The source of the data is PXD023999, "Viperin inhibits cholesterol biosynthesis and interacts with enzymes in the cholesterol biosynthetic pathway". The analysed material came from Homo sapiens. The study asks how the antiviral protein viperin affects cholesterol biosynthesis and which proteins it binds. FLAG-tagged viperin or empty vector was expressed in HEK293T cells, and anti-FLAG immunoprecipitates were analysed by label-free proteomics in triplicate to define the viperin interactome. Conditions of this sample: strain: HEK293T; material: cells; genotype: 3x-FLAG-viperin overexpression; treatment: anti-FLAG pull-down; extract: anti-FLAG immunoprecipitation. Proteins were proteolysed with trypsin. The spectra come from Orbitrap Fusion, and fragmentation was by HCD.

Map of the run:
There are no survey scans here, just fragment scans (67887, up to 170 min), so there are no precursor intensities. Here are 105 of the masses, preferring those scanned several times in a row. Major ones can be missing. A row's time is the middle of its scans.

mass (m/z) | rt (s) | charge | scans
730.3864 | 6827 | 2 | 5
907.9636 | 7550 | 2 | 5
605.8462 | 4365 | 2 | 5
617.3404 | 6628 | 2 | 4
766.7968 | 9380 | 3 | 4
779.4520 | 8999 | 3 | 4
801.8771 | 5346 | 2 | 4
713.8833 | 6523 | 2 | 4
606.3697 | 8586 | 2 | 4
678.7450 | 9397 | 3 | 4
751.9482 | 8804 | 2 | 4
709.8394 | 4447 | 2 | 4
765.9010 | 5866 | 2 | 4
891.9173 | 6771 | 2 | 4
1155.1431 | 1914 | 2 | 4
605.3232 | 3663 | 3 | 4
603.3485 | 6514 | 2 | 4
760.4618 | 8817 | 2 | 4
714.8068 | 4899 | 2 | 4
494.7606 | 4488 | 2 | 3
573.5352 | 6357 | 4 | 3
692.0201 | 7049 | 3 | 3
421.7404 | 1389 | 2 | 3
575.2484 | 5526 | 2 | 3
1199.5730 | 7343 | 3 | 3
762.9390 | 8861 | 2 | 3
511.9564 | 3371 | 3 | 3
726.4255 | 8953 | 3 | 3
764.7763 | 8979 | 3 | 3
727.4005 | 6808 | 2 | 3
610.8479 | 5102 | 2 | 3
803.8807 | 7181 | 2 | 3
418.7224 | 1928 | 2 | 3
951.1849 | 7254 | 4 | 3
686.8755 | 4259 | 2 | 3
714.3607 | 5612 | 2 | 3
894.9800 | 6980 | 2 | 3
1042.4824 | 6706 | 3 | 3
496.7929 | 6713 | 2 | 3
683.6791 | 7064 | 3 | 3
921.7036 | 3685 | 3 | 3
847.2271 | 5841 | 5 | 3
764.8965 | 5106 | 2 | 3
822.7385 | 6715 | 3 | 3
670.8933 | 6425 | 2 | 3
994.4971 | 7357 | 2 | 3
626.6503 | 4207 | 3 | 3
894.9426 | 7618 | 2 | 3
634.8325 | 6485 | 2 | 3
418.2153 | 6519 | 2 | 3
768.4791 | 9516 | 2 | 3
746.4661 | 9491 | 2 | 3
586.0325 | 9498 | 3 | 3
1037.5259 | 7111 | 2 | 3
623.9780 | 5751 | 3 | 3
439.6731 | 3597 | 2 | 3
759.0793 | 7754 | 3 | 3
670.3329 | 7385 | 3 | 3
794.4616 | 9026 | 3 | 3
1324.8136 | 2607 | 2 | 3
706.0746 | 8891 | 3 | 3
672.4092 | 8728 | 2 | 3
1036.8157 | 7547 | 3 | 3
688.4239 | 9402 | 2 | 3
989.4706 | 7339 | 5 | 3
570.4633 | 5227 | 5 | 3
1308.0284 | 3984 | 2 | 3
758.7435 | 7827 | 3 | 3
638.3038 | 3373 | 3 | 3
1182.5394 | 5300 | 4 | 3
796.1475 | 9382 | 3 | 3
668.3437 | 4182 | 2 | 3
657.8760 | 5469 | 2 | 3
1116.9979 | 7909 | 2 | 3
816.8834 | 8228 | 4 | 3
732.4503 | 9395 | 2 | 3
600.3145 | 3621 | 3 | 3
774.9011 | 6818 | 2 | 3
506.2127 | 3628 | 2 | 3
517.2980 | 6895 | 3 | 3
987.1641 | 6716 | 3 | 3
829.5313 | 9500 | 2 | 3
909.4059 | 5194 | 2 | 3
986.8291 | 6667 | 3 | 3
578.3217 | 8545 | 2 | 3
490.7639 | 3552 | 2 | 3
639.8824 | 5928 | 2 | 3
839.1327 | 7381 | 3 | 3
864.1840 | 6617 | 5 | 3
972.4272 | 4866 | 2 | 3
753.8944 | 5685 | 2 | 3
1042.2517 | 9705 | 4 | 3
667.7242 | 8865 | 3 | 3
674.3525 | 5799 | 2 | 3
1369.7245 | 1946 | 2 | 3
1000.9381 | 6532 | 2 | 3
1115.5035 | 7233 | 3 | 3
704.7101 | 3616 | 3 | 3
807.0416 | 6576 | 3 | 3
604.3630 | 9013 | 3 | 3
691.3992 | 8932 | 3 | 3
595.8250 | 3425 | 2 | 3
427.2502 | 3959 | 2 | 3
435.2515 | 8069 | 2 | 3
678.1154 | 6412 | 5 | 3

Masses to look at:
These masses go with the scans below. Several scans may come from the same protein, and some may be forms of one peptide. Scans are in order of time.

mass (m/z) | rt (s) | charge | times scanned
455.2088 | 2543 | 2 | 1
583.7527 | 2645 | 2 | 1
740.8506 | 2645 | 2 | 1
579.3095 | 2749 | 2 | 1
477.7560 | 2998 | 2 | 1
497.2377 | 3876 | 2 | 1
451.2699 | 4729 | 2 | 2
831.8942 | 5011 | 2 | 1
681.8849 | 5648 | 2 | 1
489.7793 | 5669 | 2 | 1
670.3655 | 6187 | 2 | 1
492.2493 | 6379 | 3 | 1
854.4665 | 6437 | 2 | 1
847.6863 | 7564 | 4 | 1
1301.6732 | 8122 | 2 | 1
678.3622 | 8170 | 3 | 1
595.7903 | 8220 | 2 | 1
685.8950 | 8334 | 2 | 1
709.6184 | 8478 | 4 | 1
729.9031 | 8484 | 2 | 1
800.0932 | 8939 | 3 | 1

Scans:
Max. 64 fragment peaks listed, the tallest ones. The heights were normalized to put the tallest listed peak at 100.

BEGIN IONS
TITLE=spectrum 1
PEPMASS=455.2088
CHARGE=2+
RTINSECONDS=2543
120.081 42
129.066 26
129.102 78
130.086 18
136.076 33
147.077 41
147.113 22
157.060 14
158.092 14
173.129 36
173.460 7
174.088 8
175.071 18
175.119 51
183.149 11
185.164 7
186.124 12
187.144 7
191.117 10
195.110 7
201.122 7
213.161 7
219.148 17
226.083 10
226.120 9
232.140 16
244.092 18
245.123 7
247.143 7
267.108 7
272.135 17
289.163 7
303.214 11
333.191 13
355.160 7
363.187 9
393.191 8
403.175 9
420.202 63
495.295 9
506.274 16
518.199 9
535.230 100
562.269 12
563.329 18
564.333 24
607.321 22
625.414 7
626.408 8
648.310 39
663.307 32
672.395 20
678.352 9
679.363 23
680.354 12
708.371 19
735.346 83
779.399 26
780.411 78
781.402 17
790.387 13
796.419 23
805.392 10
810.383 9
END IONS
Rank 1: SSSLDMNR, 0.99
Peaks accounted for:
* 147.077 = a2+
* 157.060 = b2-H2O+
* 158.092 = y1-NH3+
* 175.071 = b2+
* 175.119 = y1+
* 244.092 = b3-H2O+
* 272.135 = y2-NH3+
* 289.163 = y2+
* 403.175 = y3-NH3+
* 420.202 = y3+
* 518.199 = y4-NH3+
* 535.230 = y4+
* 648.310 = y5+
* 735.346 = y6+

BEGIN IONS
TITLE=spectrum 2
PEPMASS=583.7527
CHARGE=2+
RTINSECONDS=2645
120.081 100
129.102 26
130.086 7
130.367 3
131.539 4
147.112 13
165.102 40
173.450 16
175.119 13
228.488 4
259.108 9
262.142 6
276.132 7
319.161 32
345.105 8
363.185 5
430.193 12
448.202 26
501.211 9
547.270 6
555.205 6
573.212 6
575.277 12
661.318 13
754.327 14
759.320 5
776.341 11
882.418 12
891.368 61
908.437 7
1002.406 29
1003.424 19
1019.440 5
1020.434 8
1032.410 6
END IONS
Rank 1: FQDDNVEGDK, 0.99
Peaks accounted for:
* 120.081 = immonium F
* 129.102 = y1-H2O+
* 130.086 = y1-NH3+
* 147.112 = y1+
* 259.108 = b2-NH3+
* 262.142 = y2+
* 276.132 = b2+
* 319.161 = y3+
* 345.105 = int. DDN
* 430.193 = y4-H2O+
* 448.202 = y4+
* 501.211 = y9-H2O++
* 547.270 = y5+
* 661.318 = y6+
* 759.320 = y7-NH3+
* 776.341 = y7+
* 891.368 = y8+
* 1002.406 = y9-NH3+

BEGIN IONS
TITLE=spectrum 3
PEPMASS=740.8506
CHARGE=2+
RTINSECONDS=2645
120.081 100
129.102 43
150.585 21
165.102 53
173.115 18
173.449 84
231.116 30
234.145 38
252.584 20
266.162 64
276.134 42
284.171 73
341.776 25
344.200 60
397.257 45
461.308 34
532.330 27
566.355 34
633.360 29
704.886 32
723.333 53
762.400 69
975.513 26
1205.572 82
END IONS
Against scan 2, this peptide measures about 314.20 Da heavier. The peaks in common include that scan's b2+. Moved by the same mass: scan 2's y1+ to 461.308 (y4+ here), y3+ to 633.360 (y6+ here), y4+ to 762.400 (y7+ here), y6+ to 975.513 (y9+ here), y8+ to 1205.572 (y11+ here).
Rank 1: FQDDNVEGDKVSK, 0.99
Peaks accounted for:
* 120.081 = immonium F
* 129.102 = y1-H2O+
* 234.145 = y2+
* 276.134 = b2+
* 461.308 = y4+
* 633.360 = y6+
* 762.400 = y7+
* 975.513 = y9+
* 1205.572 = y11+

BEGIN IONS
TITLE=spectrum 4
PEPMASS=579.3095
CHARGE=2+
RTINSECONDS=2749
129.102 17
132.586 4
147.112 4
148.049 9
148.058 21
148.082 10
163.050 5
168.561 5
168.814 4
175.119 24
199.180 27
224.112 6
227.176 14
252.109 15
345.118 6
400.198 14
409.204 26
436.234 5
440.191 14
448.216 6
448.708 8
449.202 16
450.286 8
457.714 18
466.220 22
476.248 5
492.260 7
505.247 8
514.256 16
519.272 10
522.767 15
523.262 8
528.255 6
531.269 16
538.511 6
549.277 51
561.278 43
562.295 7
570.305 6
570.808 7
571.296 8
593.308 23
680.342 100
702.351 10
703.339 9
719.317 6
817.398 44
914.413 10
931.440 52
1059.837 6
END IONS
Rank 1: ILNHSTSVMR, 0.99
Peaks accounted for:
* 175.119 = y1+
* 199.180 = a2+
* 227.176 = b2+
* 252.109 = int. NH
* 400.198 = y7-H2O++
* 409.204 = y7++
* 440.191 = int. NHST
* 457.714 = y8-NH3++
* 466.220 = y8++
* 492.260 = y4+
* 514.256 = y9-NH3++
* 522.767 = y9++
* 570.305 = p-H2O++
* 570.808 = p-H2O++ 13C
* 593.308 = y5+
* 680.342 = y6+
* 817.398 = y7+
* 914.413 = y8-NH3+
* 931.440 = y8+

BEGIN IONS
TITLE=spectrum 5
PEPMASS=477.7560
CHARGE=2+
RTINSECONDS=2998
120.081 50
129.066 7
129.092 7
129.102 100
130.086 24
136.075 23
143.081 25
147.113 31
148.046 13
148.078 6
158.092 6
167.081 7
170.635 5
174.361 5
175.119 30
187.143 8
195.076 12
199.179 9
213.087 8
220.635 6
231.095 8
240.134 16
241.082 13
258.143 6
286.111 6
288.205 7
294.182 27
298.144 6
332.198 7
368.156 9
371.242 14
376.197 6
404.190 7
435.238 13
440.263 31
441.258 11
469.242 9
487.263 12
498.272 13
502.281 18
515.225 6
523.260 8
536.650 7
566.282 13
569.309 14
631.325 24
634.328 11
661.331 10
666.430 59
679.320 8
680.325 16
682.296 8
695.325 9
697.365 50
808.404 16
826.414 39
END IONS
Rank 1: KEGAAGFFK, 0.99
Peaks accounted for:
* 120.081 = immonium F
* 129.102 = y1-H2O+
* 130.086 = y1-NH3+
* 147.113 = y1+
* 240.134 = b2-H2O+
* 258.143 = b2+
* 294.182 = y2+
* 298.144 = b3-NH3+
* 469.242 = p-NH3++
* 498.272 = y4+
* 569.309 = y5+
* 661.331 = b7+
* 697.365 = y7+
* 808.404 = b8+
* 826.414 = y8+

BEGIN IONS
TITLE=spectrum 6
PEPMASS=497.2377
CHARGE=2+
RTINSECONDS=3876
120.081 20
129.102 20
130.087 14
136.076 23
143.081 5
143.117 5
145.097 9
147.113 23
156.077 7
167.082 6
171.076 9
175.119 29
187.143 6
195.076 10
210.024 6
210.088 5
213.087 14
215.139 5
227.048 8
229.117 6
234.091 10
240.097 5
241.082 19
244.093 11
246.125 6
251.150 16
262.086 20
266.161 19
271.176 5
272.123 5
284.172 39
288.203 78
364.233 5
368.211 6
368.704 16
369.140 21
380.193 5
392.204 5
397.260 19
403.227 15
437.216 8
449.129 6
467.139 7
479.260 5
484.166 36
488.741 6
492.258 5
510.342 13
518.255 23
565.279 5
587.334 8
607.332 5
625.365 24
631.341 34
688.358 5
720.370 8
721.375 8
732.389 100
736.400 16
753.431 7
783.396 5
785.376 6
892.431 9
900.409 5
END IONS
Rank 1: TC[+57.0215]TLDDLR, 0.99
Peaks accounted for:
* 175.119 = y1+
* 234.091 = a2+
* 262.086 = b2+
* 271.176 = y2-NH3+
* 288.203 = y2+
* 403.227 = y3+
* 518.255 = y4+
* 631.341 = y5+
* 732.389 = y6+

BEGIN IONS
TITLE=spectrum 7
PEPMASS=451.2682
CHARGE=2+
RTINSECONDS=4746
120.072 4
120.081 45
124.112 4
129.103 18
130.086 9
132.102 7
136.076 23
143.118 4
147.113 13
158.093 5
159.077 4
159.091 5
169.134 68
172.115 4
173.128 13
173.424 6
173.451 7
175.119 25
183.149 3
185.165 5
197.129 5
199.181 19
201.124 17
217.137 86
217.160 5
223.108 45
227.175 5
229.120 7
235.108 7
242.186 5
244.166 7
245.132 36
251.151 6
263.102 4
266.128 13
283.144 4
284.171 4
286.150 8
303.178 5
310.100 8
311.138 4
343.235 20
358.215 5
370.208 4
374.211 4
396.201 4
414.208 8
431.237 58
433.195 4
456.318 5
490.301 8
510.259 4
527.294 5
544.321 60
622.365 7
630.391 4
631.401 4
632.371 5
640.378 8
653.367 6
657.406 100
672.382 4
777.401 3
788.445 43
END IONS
Rank 1: IMLLGAQR, 0.99
Peaks accounted for:
* 158.093 = y1-NH3+
* 175.119 = y1+
* 199.181 = int. LL-CO
* 217.137 = a2+
* 227.175 = int. LL
* 245.132 = b2+
* 286.150 = y2-NH3+
* 303.178 = y2+
* 358.215 = b3+
* 370.208 = int. LGAQ
* 374.211 = y3+
* 414.208 = y4-NH3+
* 431.237 = y4+
* 527.294 = y5-NH3+
* 544.321 = y5+
* 640.378 = y6-NH3+
* 657.406 = y6+
* 788.445 = y7+

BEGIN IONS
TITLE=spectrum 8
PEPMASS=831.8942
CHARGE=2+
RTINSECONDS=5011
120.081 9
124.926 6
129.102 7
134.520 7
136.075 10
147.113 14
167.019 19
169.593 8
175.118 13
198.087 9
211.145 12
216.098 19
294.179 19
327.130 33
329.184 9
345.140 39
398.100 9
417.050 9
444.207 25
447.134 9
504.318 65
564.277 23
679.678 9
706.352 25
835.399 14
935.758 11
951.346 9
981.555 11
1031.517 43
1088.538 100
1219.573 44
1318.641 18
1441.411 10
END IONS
Rank 1: [+57.0215]-ASEVMGPVEAAPEYR, 0.70
Peaks accounted for:
* 136.075 = immonium Y
* 175.118 = y1+
* 198.087 = b2-H2O+
* 216.098 = b2+
* 327.130 = b3-H2O+
* 345.140 = b3+
* 444.207 = b4+
* 564.277 = y4+
* 706.352 = y6+
* 835.399 = y7+
* 1031.517 = y9+
* 1088.538 = y10+
* 1219.573 = y11+
* 1318.641 = y12+

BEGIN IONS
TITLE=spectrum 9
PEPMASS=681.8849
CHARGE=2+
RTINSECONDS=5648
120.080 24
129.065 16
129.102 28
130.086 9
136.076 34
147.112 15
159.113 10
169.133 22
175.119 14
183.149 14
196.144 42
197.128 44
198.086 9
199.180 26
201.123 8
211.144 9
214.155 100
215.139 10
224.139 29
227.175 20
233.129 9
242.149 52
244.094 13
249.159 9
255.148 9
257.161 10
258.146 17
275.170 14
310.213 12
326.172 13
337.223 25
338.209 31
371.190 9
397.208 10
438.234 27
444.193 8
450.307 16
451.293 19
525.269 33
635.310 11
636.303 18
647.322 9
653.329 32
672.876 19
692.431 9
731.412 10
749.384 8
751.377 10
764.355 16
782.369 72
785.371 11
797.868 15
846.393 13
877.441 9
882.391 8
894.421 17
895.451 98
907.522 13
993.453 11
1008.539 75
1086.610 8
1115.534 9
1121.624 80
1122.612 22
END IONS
Rank 1: QIILLEQSYQK, 0.99
Peaks accounted for:
* 129.102 = y1-H2O+
* 130.086 = y1-NH3+
* 136.076 = immonium Y
* 147.112 = y1+
* 199.180 = int. II-CO
* 214.155 = a2+
* 224.139 = b2-H2O+
* 227.175 = int. II
* 242.149 = b2+
* 257.161 = y2-H2O+
* 258.146 = y2-NH3+
* 275.170 = y2+
* 337.223 = b3-H2O+
* 338.209 = b3-NH3+
* 371.190 = int. LEQ
* 438.234 = y3+
* 450.307 = b4-H2O+
* 451.293 = b4-NH3+
* 525.269 = y4+
* 635.310 = y5-H2O+
* 636.303 = y5-NH3+
* 653.329 = y5+
* 672.876 = p-H2O++
* 692.431 = b6-H2O+
* 764.355 = y6-H2O+
* 782.369 = y6+
* 877.441 = y7-H2O+
* 895.451 = y7+
* 907.522 = b8-H2O+
* 1008.539 = y8+
* 1121.624 = y9+

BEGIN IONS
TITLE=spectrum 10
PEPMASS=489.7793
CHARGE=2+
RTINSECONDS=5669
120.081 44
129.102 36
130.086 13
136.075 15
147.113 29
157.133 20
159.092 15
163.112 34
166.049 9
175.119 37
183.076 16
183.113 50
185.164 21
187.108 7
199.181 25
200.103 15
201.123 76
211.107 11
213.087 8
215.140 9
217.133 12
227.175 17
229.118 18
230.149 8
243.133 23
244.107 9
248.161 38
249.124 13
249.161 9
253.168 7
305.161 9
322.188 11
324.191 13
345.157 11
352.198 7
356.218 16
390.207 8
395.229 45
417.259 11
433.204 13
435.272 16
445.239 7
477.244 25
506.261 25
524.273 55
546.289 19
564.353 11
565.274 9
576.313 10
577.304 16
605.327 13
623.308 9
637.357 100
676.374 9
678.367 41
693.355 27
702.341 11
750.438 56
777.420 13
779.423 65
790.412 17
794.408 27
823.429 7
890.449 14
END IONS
Rank 1: EVILEFTK, 0.99
Peaks accounted for:
* 120.081 = immonium F
* 129.102 = y1-H2O+
* 130.086 = y1-NH3+
* 147.113 = y1+
* 201.123 = a2+
* 211.107 = b2-H2O+
* 229.118 = b2+
* 230.149 = y2-H2O+
* 248.161 = y2+
* 324.191 = b3-H2O+
* 356.218 = int. ILE
* 395.229 = y3+
* 506.261 = y4-H2O+
* 524.273 = y4+
* 637.357 = y5+
* 750.438 = y6+

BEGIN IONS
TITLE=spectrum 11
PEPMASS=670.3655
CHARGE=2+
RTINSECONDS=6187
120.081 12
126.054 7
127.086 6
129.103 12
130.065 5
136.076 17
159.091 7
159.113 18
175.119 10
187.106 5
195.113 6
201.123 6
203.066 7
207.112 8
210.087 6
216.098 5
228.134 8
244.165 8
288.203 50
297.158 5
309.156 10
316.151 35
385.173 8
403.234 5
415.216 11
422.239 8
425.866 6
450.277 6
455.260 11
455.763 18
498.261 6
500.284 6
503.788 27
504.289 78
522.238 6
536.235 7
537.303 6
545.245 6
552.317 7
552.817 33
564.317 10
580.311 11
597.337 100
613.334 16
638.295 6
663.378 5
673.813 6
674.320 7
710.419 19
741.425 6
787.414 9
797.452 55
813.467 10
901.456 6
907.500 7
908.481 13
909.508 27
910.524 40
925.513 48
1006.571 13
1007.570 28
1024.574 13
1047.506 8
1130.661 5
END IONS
Rank 1: SDIVQSLPPDLR, 0.99
Peaks accounted for:
* 175.119 = y1+
* 195.113 = int. PP
* 201.123 = int. SL
* 203.066 = b2+
* 216.098 = int. QS
* 228.134 = int. VQ
* 288.203 = y2+
* 316.151 = b3+
* 403.234 = y3+
* 415.216 = b4+
* 500.284 = y4+
* 503.788 = y9-H2O++
* 580.311 = y5-NH3+
* 597.337 = y5+
* 710.419 = y6+
* 797.452 = y7+
* 907.500 = y8-H2O+
* 908.481 = y8-NH3+
* 925.513 = y8+
* 1006.571 = y9-H2O+
* 1024.574 = y9+

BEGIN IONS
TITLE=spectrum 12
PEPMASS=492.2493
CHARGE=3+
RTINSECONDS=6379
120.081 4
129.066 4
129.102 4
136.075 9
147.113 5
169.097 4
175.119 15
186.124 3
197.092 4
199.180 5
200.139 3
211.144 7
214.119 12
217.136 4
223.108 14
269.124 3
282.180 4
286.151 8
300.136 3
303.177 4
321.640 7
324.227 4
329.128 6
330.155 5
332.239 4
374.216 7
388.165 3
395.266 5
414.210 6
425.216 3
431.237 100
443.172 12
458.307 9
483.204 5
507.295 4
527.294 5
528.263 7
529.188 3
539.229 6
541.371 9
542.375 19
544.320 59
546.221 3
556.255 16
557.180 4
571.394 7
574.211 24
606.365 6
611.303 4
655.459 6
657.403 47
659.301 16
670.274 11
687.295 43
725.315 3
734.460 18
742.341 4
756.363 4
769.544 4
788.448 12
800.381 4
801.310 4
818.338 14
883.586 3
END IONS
Against scan 7, this peptide measures about 573.20 Da heavier. The peaks in common include that scan's y1+, y2+, y3+, y4+, y5+, y6+ and y7+. Shifted by that mass: that scan's b2+ to 818.338 (b7+ here).
Rank 1: MPAC[+57.0215]NIMLLGAQR, 0.99
Peaks accounted for:
* 129.066 = int. GA
* 169.097 = int. PA
* 175.119 = y1+
* 286.151 = y2-NH3+
* 300.136 = b3+
* 303.177 = y2+
* 329.128 = int. PAC[+57.0215]
* 374.216 = y3+
* 388.165 = int. C[+57.0215]NI
* 414.210 = y4-NH3+
* 431.237 = y4+
* 443.172 = int. PAC[+57.0215]N
* 527.294 = y5-NH3+
* 544.320 = y5+
* 556.255 = int. PAC[+57.0215]NI
* 557.180 = b5-NH3+
* 574.211 = b5+
* 657.403 = y6+
* 659.301 = a6+
* 670.274 = b6-NH3+
* 687.295 = b6+
* 788.448 = y7+
* 801.310 = b7-NH3+
* 818.338 = b7+

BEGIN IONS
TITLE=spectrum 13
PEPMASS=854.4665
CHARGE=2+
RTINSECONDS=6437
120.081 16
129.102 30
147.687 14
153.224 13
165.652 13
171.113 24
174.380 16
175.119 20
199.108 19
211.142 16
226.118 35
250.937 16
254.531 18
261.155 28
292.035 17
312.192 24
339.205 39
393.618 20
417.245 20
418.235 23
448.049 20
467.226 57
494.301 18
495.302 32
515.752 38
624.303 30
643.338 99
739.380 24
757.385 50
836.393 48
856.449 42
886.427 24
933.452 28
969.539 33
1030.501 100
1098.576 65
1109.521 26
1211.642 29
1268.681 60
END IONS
Rank 1: TPLQGLEIVNPQAAEK, 0.99
Peaks accounted for:
* 129.102 = y1-H2O+
* 171.113 = a2+
* 199.108 = b2+
* 312.192 = b3+
* 339.205 = int. PLQ
* 418.235 = y4+
* 643.338 = y6+
* 739.380 = y7-H2O+
* 757.385 = y7+
* 856.449 = y8+
* 969.539 = y9+
* 1098.576 = y10+
* 1211.642 = y11+
* 1268.681 = y12+

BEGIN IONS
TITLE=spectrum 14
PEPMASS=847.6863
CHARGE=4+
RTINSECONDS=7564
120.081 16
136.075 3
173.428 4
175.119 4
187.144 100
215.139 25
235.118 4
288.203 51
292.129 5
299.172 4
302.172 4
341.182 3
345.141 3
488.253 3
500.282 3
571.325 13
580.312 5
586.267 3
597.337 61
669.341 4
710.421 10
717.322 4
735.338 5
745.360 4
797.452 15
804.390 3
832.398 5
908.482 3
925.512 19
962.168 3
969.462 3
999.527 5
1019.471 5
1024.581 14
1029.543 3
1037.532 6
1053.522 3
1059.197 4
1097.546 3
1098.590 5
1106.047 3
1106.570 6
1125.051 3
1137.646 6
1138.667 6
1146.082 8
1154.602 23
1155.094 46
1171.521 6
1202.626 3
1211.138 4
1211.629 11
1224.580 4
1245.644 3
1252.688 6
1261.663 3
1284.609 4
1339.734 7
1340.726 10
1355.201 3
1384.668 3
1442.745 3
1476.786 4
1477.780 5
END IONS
Compared with scan 11, the neutral mass is about 2048.00 Da heavier. Shared peaks include scan 11's y1+, y2+, y4+, y5+, y6+, y7+, y8+ and y9+.
Rank 1: TLSGFSSTSVLPHTGYIYHSDIVQSLPPDLR, 0.99
Peaks accounted for:
* 120.081 = immonium F
* 136.075 = immonium Y
* 175.119 = y1+
* 187.144 = a2+
* 215.139 = b2+
* 235.118 = int. PH
* 288.203 = y2+
* 292.129 = int. SGF
* 299.172 = y5++
* 302.172 = b3+
* 341.182 = b4-H2O+
* 488.253 = b5-H2O+
* 500.282 = y4+
* 580.312 = y5-NH3+
* 597.337 = y5+
* 669.341 = int. PHTGYI
* 710.421 = y6+
* 797.452 = y7+
* 908.482 = y8-NH3+
* 925.512 = y8+
* 1024.581 = y9+
* 1037.532 = y18++
* 1097.546 = y19-NH3++
* 1146.082 = y20-NH3++
* 1154.602 = y20++
* 1155.094 = y20++ 13C
* 1202.626 = y21-NH3++
* 1211.138 = y21++
* 1252.688 = y11+
* 1339.734 = y12+
* 1340.726 = y12+ 13C
* 1476.786 = y13+
* 1477.780 = y13+ 13C

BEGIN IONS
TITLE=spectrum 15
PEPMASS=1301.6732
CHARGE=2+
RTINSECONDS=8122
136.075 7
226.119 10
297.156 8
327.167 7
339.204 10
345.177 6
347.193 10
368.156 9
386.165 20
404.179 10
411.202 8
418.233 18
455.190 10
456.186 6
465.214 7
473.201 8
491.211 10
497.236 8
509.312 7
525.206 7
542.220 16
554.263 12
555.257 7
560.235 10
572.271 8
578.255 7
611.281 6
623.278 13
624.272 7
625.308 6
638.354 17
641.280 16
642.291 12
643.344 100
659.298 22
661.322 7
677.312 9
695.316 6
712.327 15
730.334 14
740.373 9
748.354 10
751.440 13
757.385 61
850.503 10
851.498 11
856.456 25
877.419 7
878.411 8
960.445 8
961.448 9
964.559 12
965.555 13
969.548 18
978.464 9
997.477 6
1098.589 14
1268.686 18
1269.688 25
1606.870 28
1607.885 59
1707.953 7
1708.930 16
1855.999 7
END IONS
Relative to scan 13, this peptide measures about 894.41 Da heavier. Shared peaks include scan 13's y4+, y6+, y7+, y8+, y9+, y10+ and y12+.
Rank 1: SSGTASSVAFTPLQGLEIVNPQAAEK, 0.99
Peaks accounted for:
* 226.119 = int. PQ
* 297.156 = int. PQA
* 339.204 = int. PLQ
* 345.177 = int. ASSV
* 347.193 = y3+
* 386.165 = b5-H2O+
* 404.179 = b5+
* 411.202 = int. NPQA
* 418.233 = y4+
* 473.201 = b6-H2O+
* 491.211 = b6+
* 497.236 = int. PQAAE
* 509.312 = int. PLQGL
* 560.235 = b7-H2O+
* 638.354 = int. PLQGLE
* 643.344 = y6+
* 659.298 = b8-H2O+
* 677.312 = b8+
* 730.334 = b9-H2O+
* 748.354 = b9+
* 757.385 = y7+
* 856.456 = y8+
* 877.419 = b10-H2O+
* 969.548 = y9+
* 978.464 = b11-H2O+
* 1098.589 = y10+
* 1268.686 = y12+
* 1269.688 = y12+ 13C
* 1606.870 = y15+
* 1707.953 = y16+

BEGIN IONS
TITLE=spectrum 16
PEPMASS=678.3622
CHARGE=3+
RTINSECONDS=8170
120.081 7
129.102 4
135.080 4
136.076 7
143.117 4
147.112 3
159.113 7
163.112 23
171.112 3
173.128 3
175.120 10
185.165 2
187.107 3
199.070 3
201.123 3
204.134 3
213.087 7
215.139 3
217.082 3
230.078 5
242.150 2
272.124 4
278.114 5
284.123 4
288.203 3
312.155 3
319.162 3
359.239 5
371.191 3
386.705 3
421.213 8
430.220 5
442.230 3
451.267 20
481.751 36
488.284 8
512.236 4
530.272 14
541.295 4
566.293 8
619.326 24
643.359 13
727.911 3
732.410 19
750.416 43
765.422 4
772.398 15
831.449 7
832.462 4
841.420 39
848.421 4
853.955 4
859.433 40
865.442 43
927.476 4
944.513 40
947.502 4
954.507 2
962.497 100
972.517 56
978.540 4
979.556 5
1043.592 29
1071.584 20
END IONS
Rank 1: RFPELESLVPN[+0.9840]ALDYIR, 0.99
Peaks accounted for:
* 120.081 = immonium F
* 136.076 = immonium Y
* 173.128 = int. SL-CO
* 175.120 = y1+
* 199.070 = int. ES-H2O
* 201.123 = int. SL
* 213.087 = int. PN[+0.9840]
* 217.082 = int. ES
* 284.123 = int. PN[+0.9840]A
* 288.203 = y2+
* 312.155 = int. VPN[+0.9840]
* 386.705 = b6++
* 421.213 = b7-H2O++
* 430.220 = b7++
* 451.267 = y3+
* 481.751 = y8++
* 512.236 = int. PN[+0.9840]ALD
* 530.272 = b4+
* 566.293 = y4+
* 643.359 = b5+
* 732.410 = y6-H2O+
* 750.416 = y6+
* 772.398 = b6+
* 841.420 = b7-H2O+
* 848.421 = y7-NH3+
* 859.433 = b7+
* 865.442 = y7+
* 954.507 = b8-H2O+
* 962.497 = y8+
* 972.517 = b8+
* 1043.592 = a9+
* 1071.584 = b9+

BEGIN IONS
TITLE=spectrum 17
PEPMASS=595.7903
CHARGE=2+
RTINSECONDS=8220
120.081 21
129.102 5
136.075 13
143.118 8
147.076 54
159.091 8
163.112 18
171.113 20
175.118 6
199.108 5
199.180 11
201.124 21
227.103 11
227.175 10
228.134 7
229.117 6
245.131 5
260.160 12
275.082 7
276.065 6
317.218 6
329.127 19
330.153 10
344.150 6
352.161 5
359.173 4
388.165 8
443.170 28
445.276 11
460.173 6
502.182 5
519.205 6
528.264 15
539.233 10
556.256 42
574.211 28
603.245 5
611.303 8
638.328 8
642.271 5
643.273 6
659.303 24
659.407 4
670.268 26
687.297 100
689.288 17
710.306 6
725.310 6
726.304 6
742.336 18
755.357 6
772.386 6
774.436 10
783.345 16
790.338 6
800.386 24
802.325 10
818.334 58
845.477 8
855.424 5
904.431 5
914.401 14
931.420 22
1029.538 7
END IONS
Against scan 12, this peptide measures about 284.16 Da lighter. The peaks in common include scan 12's b5+, b6+ and b7+. Moved by the same mass: that scan's y4+ to 147.076 (y2+ here), y5+ to 260.160 (y3+ here).
Rank 1: MPAC[+57.0215]NIMLLGA, 0.99
Peaks accounted for:
* 147.076 = y2+
* 260.160 = y3+
* 329.127 = int. PAC[+57.0215]
* 359.173 = int. NIM
* 388.165 = int. C[+57.0215]NI
* 443.170 = int. PAC[+57.0215]N
* 460.173 = b4+
* 519.205 = int. C[+57.0215]NIM
* 556.256 = int. PAC[+57.0215]NI
* 574.211 = b5+
* 659.303 = a6+
* 670.268 = b6-NH3+
* 687.297 = b6+
* 790.338 = a7+
* 818.334 = b7+
* 914.401 = b8-NH3+
* 931.420 = b8+

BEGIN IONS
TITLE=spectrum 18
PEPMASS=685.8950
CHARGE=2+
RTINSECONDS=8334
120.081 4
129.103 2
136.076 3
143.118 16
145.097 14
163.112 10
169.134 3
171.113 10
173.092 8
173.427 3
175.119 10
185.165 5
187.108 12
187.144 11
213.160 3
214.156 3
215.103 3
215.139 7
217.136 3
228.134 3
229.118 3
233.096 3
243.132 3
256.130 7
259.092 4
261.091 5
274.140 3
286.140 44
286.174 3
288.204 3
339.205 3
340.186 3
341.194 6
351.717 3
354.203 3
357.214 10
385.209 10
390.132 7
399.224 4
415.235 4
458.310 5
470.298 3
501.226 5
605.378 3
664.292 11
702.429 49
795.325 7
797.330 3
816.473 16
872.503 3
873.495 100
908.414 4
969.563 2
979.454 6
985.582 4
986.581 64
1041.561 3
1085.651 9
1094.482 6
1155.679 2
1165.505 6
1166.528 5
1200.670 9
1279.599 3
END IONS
Rank 1: GLDVLGNPFGLIR, 0.99
Peaks accounted for:
* 120.081 = immonium F
* 143.118 = a2+
* 171.113 = b2+
* 175.119 = y1+
* 185.165 = int. VL-CO
* 187.108 = int. DV-CO
* 213.160 = int. VL
* 215.103 = int. DV
* 229.118 = int. LD
* 286.140 = b3+
* 288.204 = y2+
* 351.717 = y6++
* 357.214 = a4+
* 385.209 = b4+
* 415.235 = int. PFGL
* 458.310 = y4+
* 605.378 = y5+
* 702.429 = y6+
* 816.473 = y7+
* 873.495 = y8+
* 986.581 = y9+
* 1085.651 = y10+
* 1200.670 = y11+

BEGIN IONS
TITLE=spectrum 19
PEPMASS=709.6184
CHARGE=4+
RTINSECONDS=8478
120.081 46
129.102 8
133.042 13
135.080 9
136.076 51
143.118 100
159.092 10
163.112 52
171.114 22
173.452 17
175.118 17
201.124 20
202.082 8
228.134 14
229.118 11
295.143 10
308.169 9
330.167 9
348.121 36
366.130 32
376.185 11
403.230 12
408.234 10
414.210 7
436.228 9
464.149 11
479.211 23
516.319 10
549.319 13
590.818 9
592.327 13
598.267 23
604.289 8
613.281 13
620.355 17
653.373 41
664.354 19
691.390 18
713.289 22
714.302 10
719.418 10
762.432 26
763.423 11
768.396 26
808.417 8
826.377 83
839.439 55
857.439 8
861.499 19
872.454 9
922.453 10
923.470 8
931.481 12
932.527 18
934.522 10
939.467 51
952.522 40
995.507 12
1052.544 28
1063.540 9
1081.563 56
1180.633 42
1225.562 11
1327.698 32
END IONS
Rank 1: AVGALGHLAAAC[+57.0215]STDLFVELADHLLDR, 0.99
Peaks accounted for:
* 120.081 = immonium F
* 133.042 = immonium C(cam)
* 143.118 = a2+
* 171.114 = b2+
* 175.118 = y1+
* 201.124 = int. DL-CO
* 228.134 = b3+
* 229.118 = int. DL
* 308.169 = int. LGH
* 330.167 = int. TDL
* 376.185 = y6-NH3++
* 403.230 = y3+
* 516.319 = y4+
* 590.818 = y10++
* 653.373 = y5+
* 664.354 = y11++
* 719.418 = b8+
* 768.396 = y6+
* 839.439 = y7+
* 861.499 = b10+
* 872.454 = y15++
* 932.527 = b11+
* 934.522 = y8-H2O+
* 952.522 = y8+
* 1063.540 = y9-H2O+
* 1081.563 = y9+
* 1180.633 = y10+
* 1327.698 = y11+
Apparently also in the isolation window: DSYLILDEYMR [z=2] - b3+ 366.130, b4+ 479.211, y4+ 598.267, y5+ 713.289, y6+ 826.377, y7+ 939.467, y8+ 1052.544

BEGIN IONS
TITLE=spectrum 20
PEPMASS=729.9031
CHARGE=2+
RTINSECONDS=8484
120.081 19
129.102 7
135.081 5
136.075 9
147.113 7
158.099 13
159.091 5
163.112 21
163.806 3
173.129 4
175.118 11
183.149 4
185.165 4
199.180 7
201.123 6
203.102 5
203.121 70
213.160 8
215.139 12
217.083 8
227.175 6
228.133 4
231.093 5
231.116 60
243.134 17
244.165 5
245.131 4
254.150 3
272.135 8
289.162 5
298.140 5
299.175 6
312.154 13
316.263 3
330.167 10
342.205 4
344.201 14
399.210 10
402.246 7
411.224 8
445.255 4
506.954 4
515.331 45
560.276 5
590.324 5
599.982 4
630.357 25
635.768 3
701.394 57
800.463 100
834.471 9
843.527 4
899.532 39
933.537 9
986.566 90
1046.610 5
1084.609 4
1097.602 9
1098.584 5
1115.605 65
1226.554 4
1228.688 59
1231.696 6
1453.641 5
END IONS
Rank 1: MVLESVVADLLNR, 0.99
Peaks accounted for:
* 175.118 = y1+
* 185.165 = int. VL-CO
* 199.180 = int. LL-CO
* 203.121 = a2+
* 213.160 = int. VL
* 215.139 = int. LE-CO
* 217.083 = int. ES
* 227.175 = int. LL
* 228.133 = int. LN
* 231.116 = b2+
* 243.134 = int. LE
* 272.135 = y2-NH3+
* 289.162 = y2+
* 312.154 = int. LES-H2O
* 330.167 = int. LES
* 342.205 = int. VLE
* 344.201 = b3+
* 402.246 = y3+
* 515.331 = y4+
* 560.276 = b5+
* 630.357 = y5+
* 701.394 = y6+
* 800.463 = y7+
* 899.532 = y8+
* 986.566 = y9+
* 1097.602 = y10-H2O+
* 1098.584 = y10-NH3+
* 1115.605 = y10+
* 1228.688 = y11+

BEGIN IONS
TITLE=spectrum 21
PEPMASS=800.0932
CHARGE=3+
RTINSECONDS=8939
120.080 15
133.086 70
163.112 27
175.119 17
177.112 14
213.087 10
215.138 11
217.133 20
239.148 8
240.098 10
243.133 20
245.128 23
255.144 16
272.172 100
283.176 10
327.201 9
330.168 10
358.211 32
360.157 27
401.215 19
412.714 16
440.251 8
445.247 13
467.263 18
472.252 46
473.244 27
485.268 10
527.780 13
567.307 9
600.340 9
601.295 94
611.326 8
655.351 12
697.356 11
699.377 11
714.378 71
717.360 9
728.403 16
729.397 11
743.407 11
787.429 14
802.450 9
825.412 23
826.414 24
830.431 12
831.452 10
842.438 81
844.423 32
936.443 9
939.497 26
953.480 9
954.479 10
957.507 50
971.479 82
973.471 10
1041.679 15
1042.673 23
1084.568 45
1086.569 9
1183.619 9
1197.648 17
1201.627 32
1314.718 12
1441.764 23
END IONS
Rank 1: VGAGSLPDFLPFLLEQIEAEPR, 0.99
Peaks accounted for:
* 120.080 = immonium F
* 175.119 = y1+
* 213.087 = int. PD
* 215.138 = int. LE-CO
* 217.133 = int. PF-CO
* 243.133 = int. LE
* 245.128 = int. PF
* 255.144 = y2-NH3+
* 272.172 = y2+
* 358.211 = int. FLP
* 360.157 = int. PDF
* 401.215 = y3+
* 412.714 = y7-H2O++
* 467.263 = b6-H2O+
* 472.252 = y4+
* 485.268 = b6+
* 600.340 = int. PFLLE
* 601.295 = y5+
* 697.356 = b8+
* 714.378 = y6+
* 717.360 = int. PDFLPF
* 728.403 = int. PFLLEQ
* 825.412 = y7-NH3+
* 826.414 = b9-H2O+
* 842.438 = y7+
* 844.423 = b9+
* 939.497 = b10-H2O+
* 957.507 = b10+
* 971.479 = y8+
* 1084.568 = y9+
* 1183.619 = b12-H2O+
* 1197.648 = y10+
* 1201.627 = b12+
* 1314.718 = b13+
* 1441.764 = y12+

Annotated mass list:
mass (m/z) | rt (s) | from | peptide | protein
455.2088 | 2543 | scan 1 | SSSLDMNR | REPS1
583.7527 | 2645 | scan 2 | FQDDNVEGDK | NUP205
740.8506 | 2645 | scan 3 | FQDDNVEGDKVSK | NUP205
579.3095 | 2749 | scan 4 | ILNHSTSVMR | LRCH2
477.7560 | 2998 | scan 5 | KEGAAGFFK | VPS13C
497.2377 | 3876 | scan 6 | TC[+57.0215]TLDDLR | VPS13C
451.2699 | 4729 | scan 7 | IMLLGAQR | PRPF31
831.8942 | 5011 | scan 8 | [+57.0215]-ASEVMGPVEAAPEYR (uncertain) | PRPF31, if the peptide is right
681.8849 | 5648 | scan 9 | QIILLEQSYQK | VPS13C
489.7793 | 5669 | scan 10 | EVILEFTK | VPS13C
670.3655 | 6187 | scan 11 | SDIVQSLPPDLR | PRPF31
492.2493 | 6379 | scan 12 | MPAC[+57.0215]NIMLLGAQR | PRPF31
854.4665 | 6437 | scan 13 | TPLQGLEIVNPQAAEK | PRPF31
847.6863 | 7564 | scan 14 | TLSGFSSTSVLPHTGYIYHSDIVQSLPPDLR | PRPF31
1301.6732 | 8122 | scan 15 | SSGTASSVAFTPLQGLEIVNPQAAEK | PRPF31
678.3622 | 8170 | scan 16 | RFPELESLVPN[+0.9840]ALDYIR | PRPF31
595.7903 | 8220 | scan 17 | MPAC[+57.0215]NIMLLGA | PRPF31
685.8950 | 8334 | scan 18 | GLDVLGNPFGLIR | VPS13C (or a close relative)
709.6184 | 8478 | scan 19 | AVGALGHLAAAC[+57.0215]STDLFVELADHLLDR | CAND2
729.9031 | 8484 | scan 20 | MVLESVVADLLNR | VPS13C
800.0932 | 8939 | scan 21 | VGAGSLPDFLPFLLEQIEAEPR | CAND2

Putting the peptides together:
- Scans 2 and 3: 2 peptides of Nuclear pore complex protein Nup205 (NUP205, Q92621). These scans cover residues 1733-1745 of its 2012 residues.
- Scans 5, 6, 9, 10, 18 and 20: 6 peptides of Intermembrane lipid transfer protein VPS13C (VPS13C, Q709C8). These scans cover residues 1-13, 919-926, 1997-2004, 3134-3144, 3419-3431 and 3545-3553 of its 3753 residues. 1 of the peptides could also come from a close relative.
- Scans 7, 11, 12, 13, 14, 15, 16 and 17: 8 peptides of U4/U6 small nuclear ribonucleoprotein Prp31 (PRPF31, Q8WWY3). These scans cover residues 121-137, 244-256, 258-288 and 445-470 of its 499 residues. Scan 8 may belong here too.
- Scans 19 and 21: 2 peptides of Cullin-associated NEDD8-dissociated protein 2 (CAND2, O75155). These scans cover residues 195-221 and 888-909 of its 1236 residues.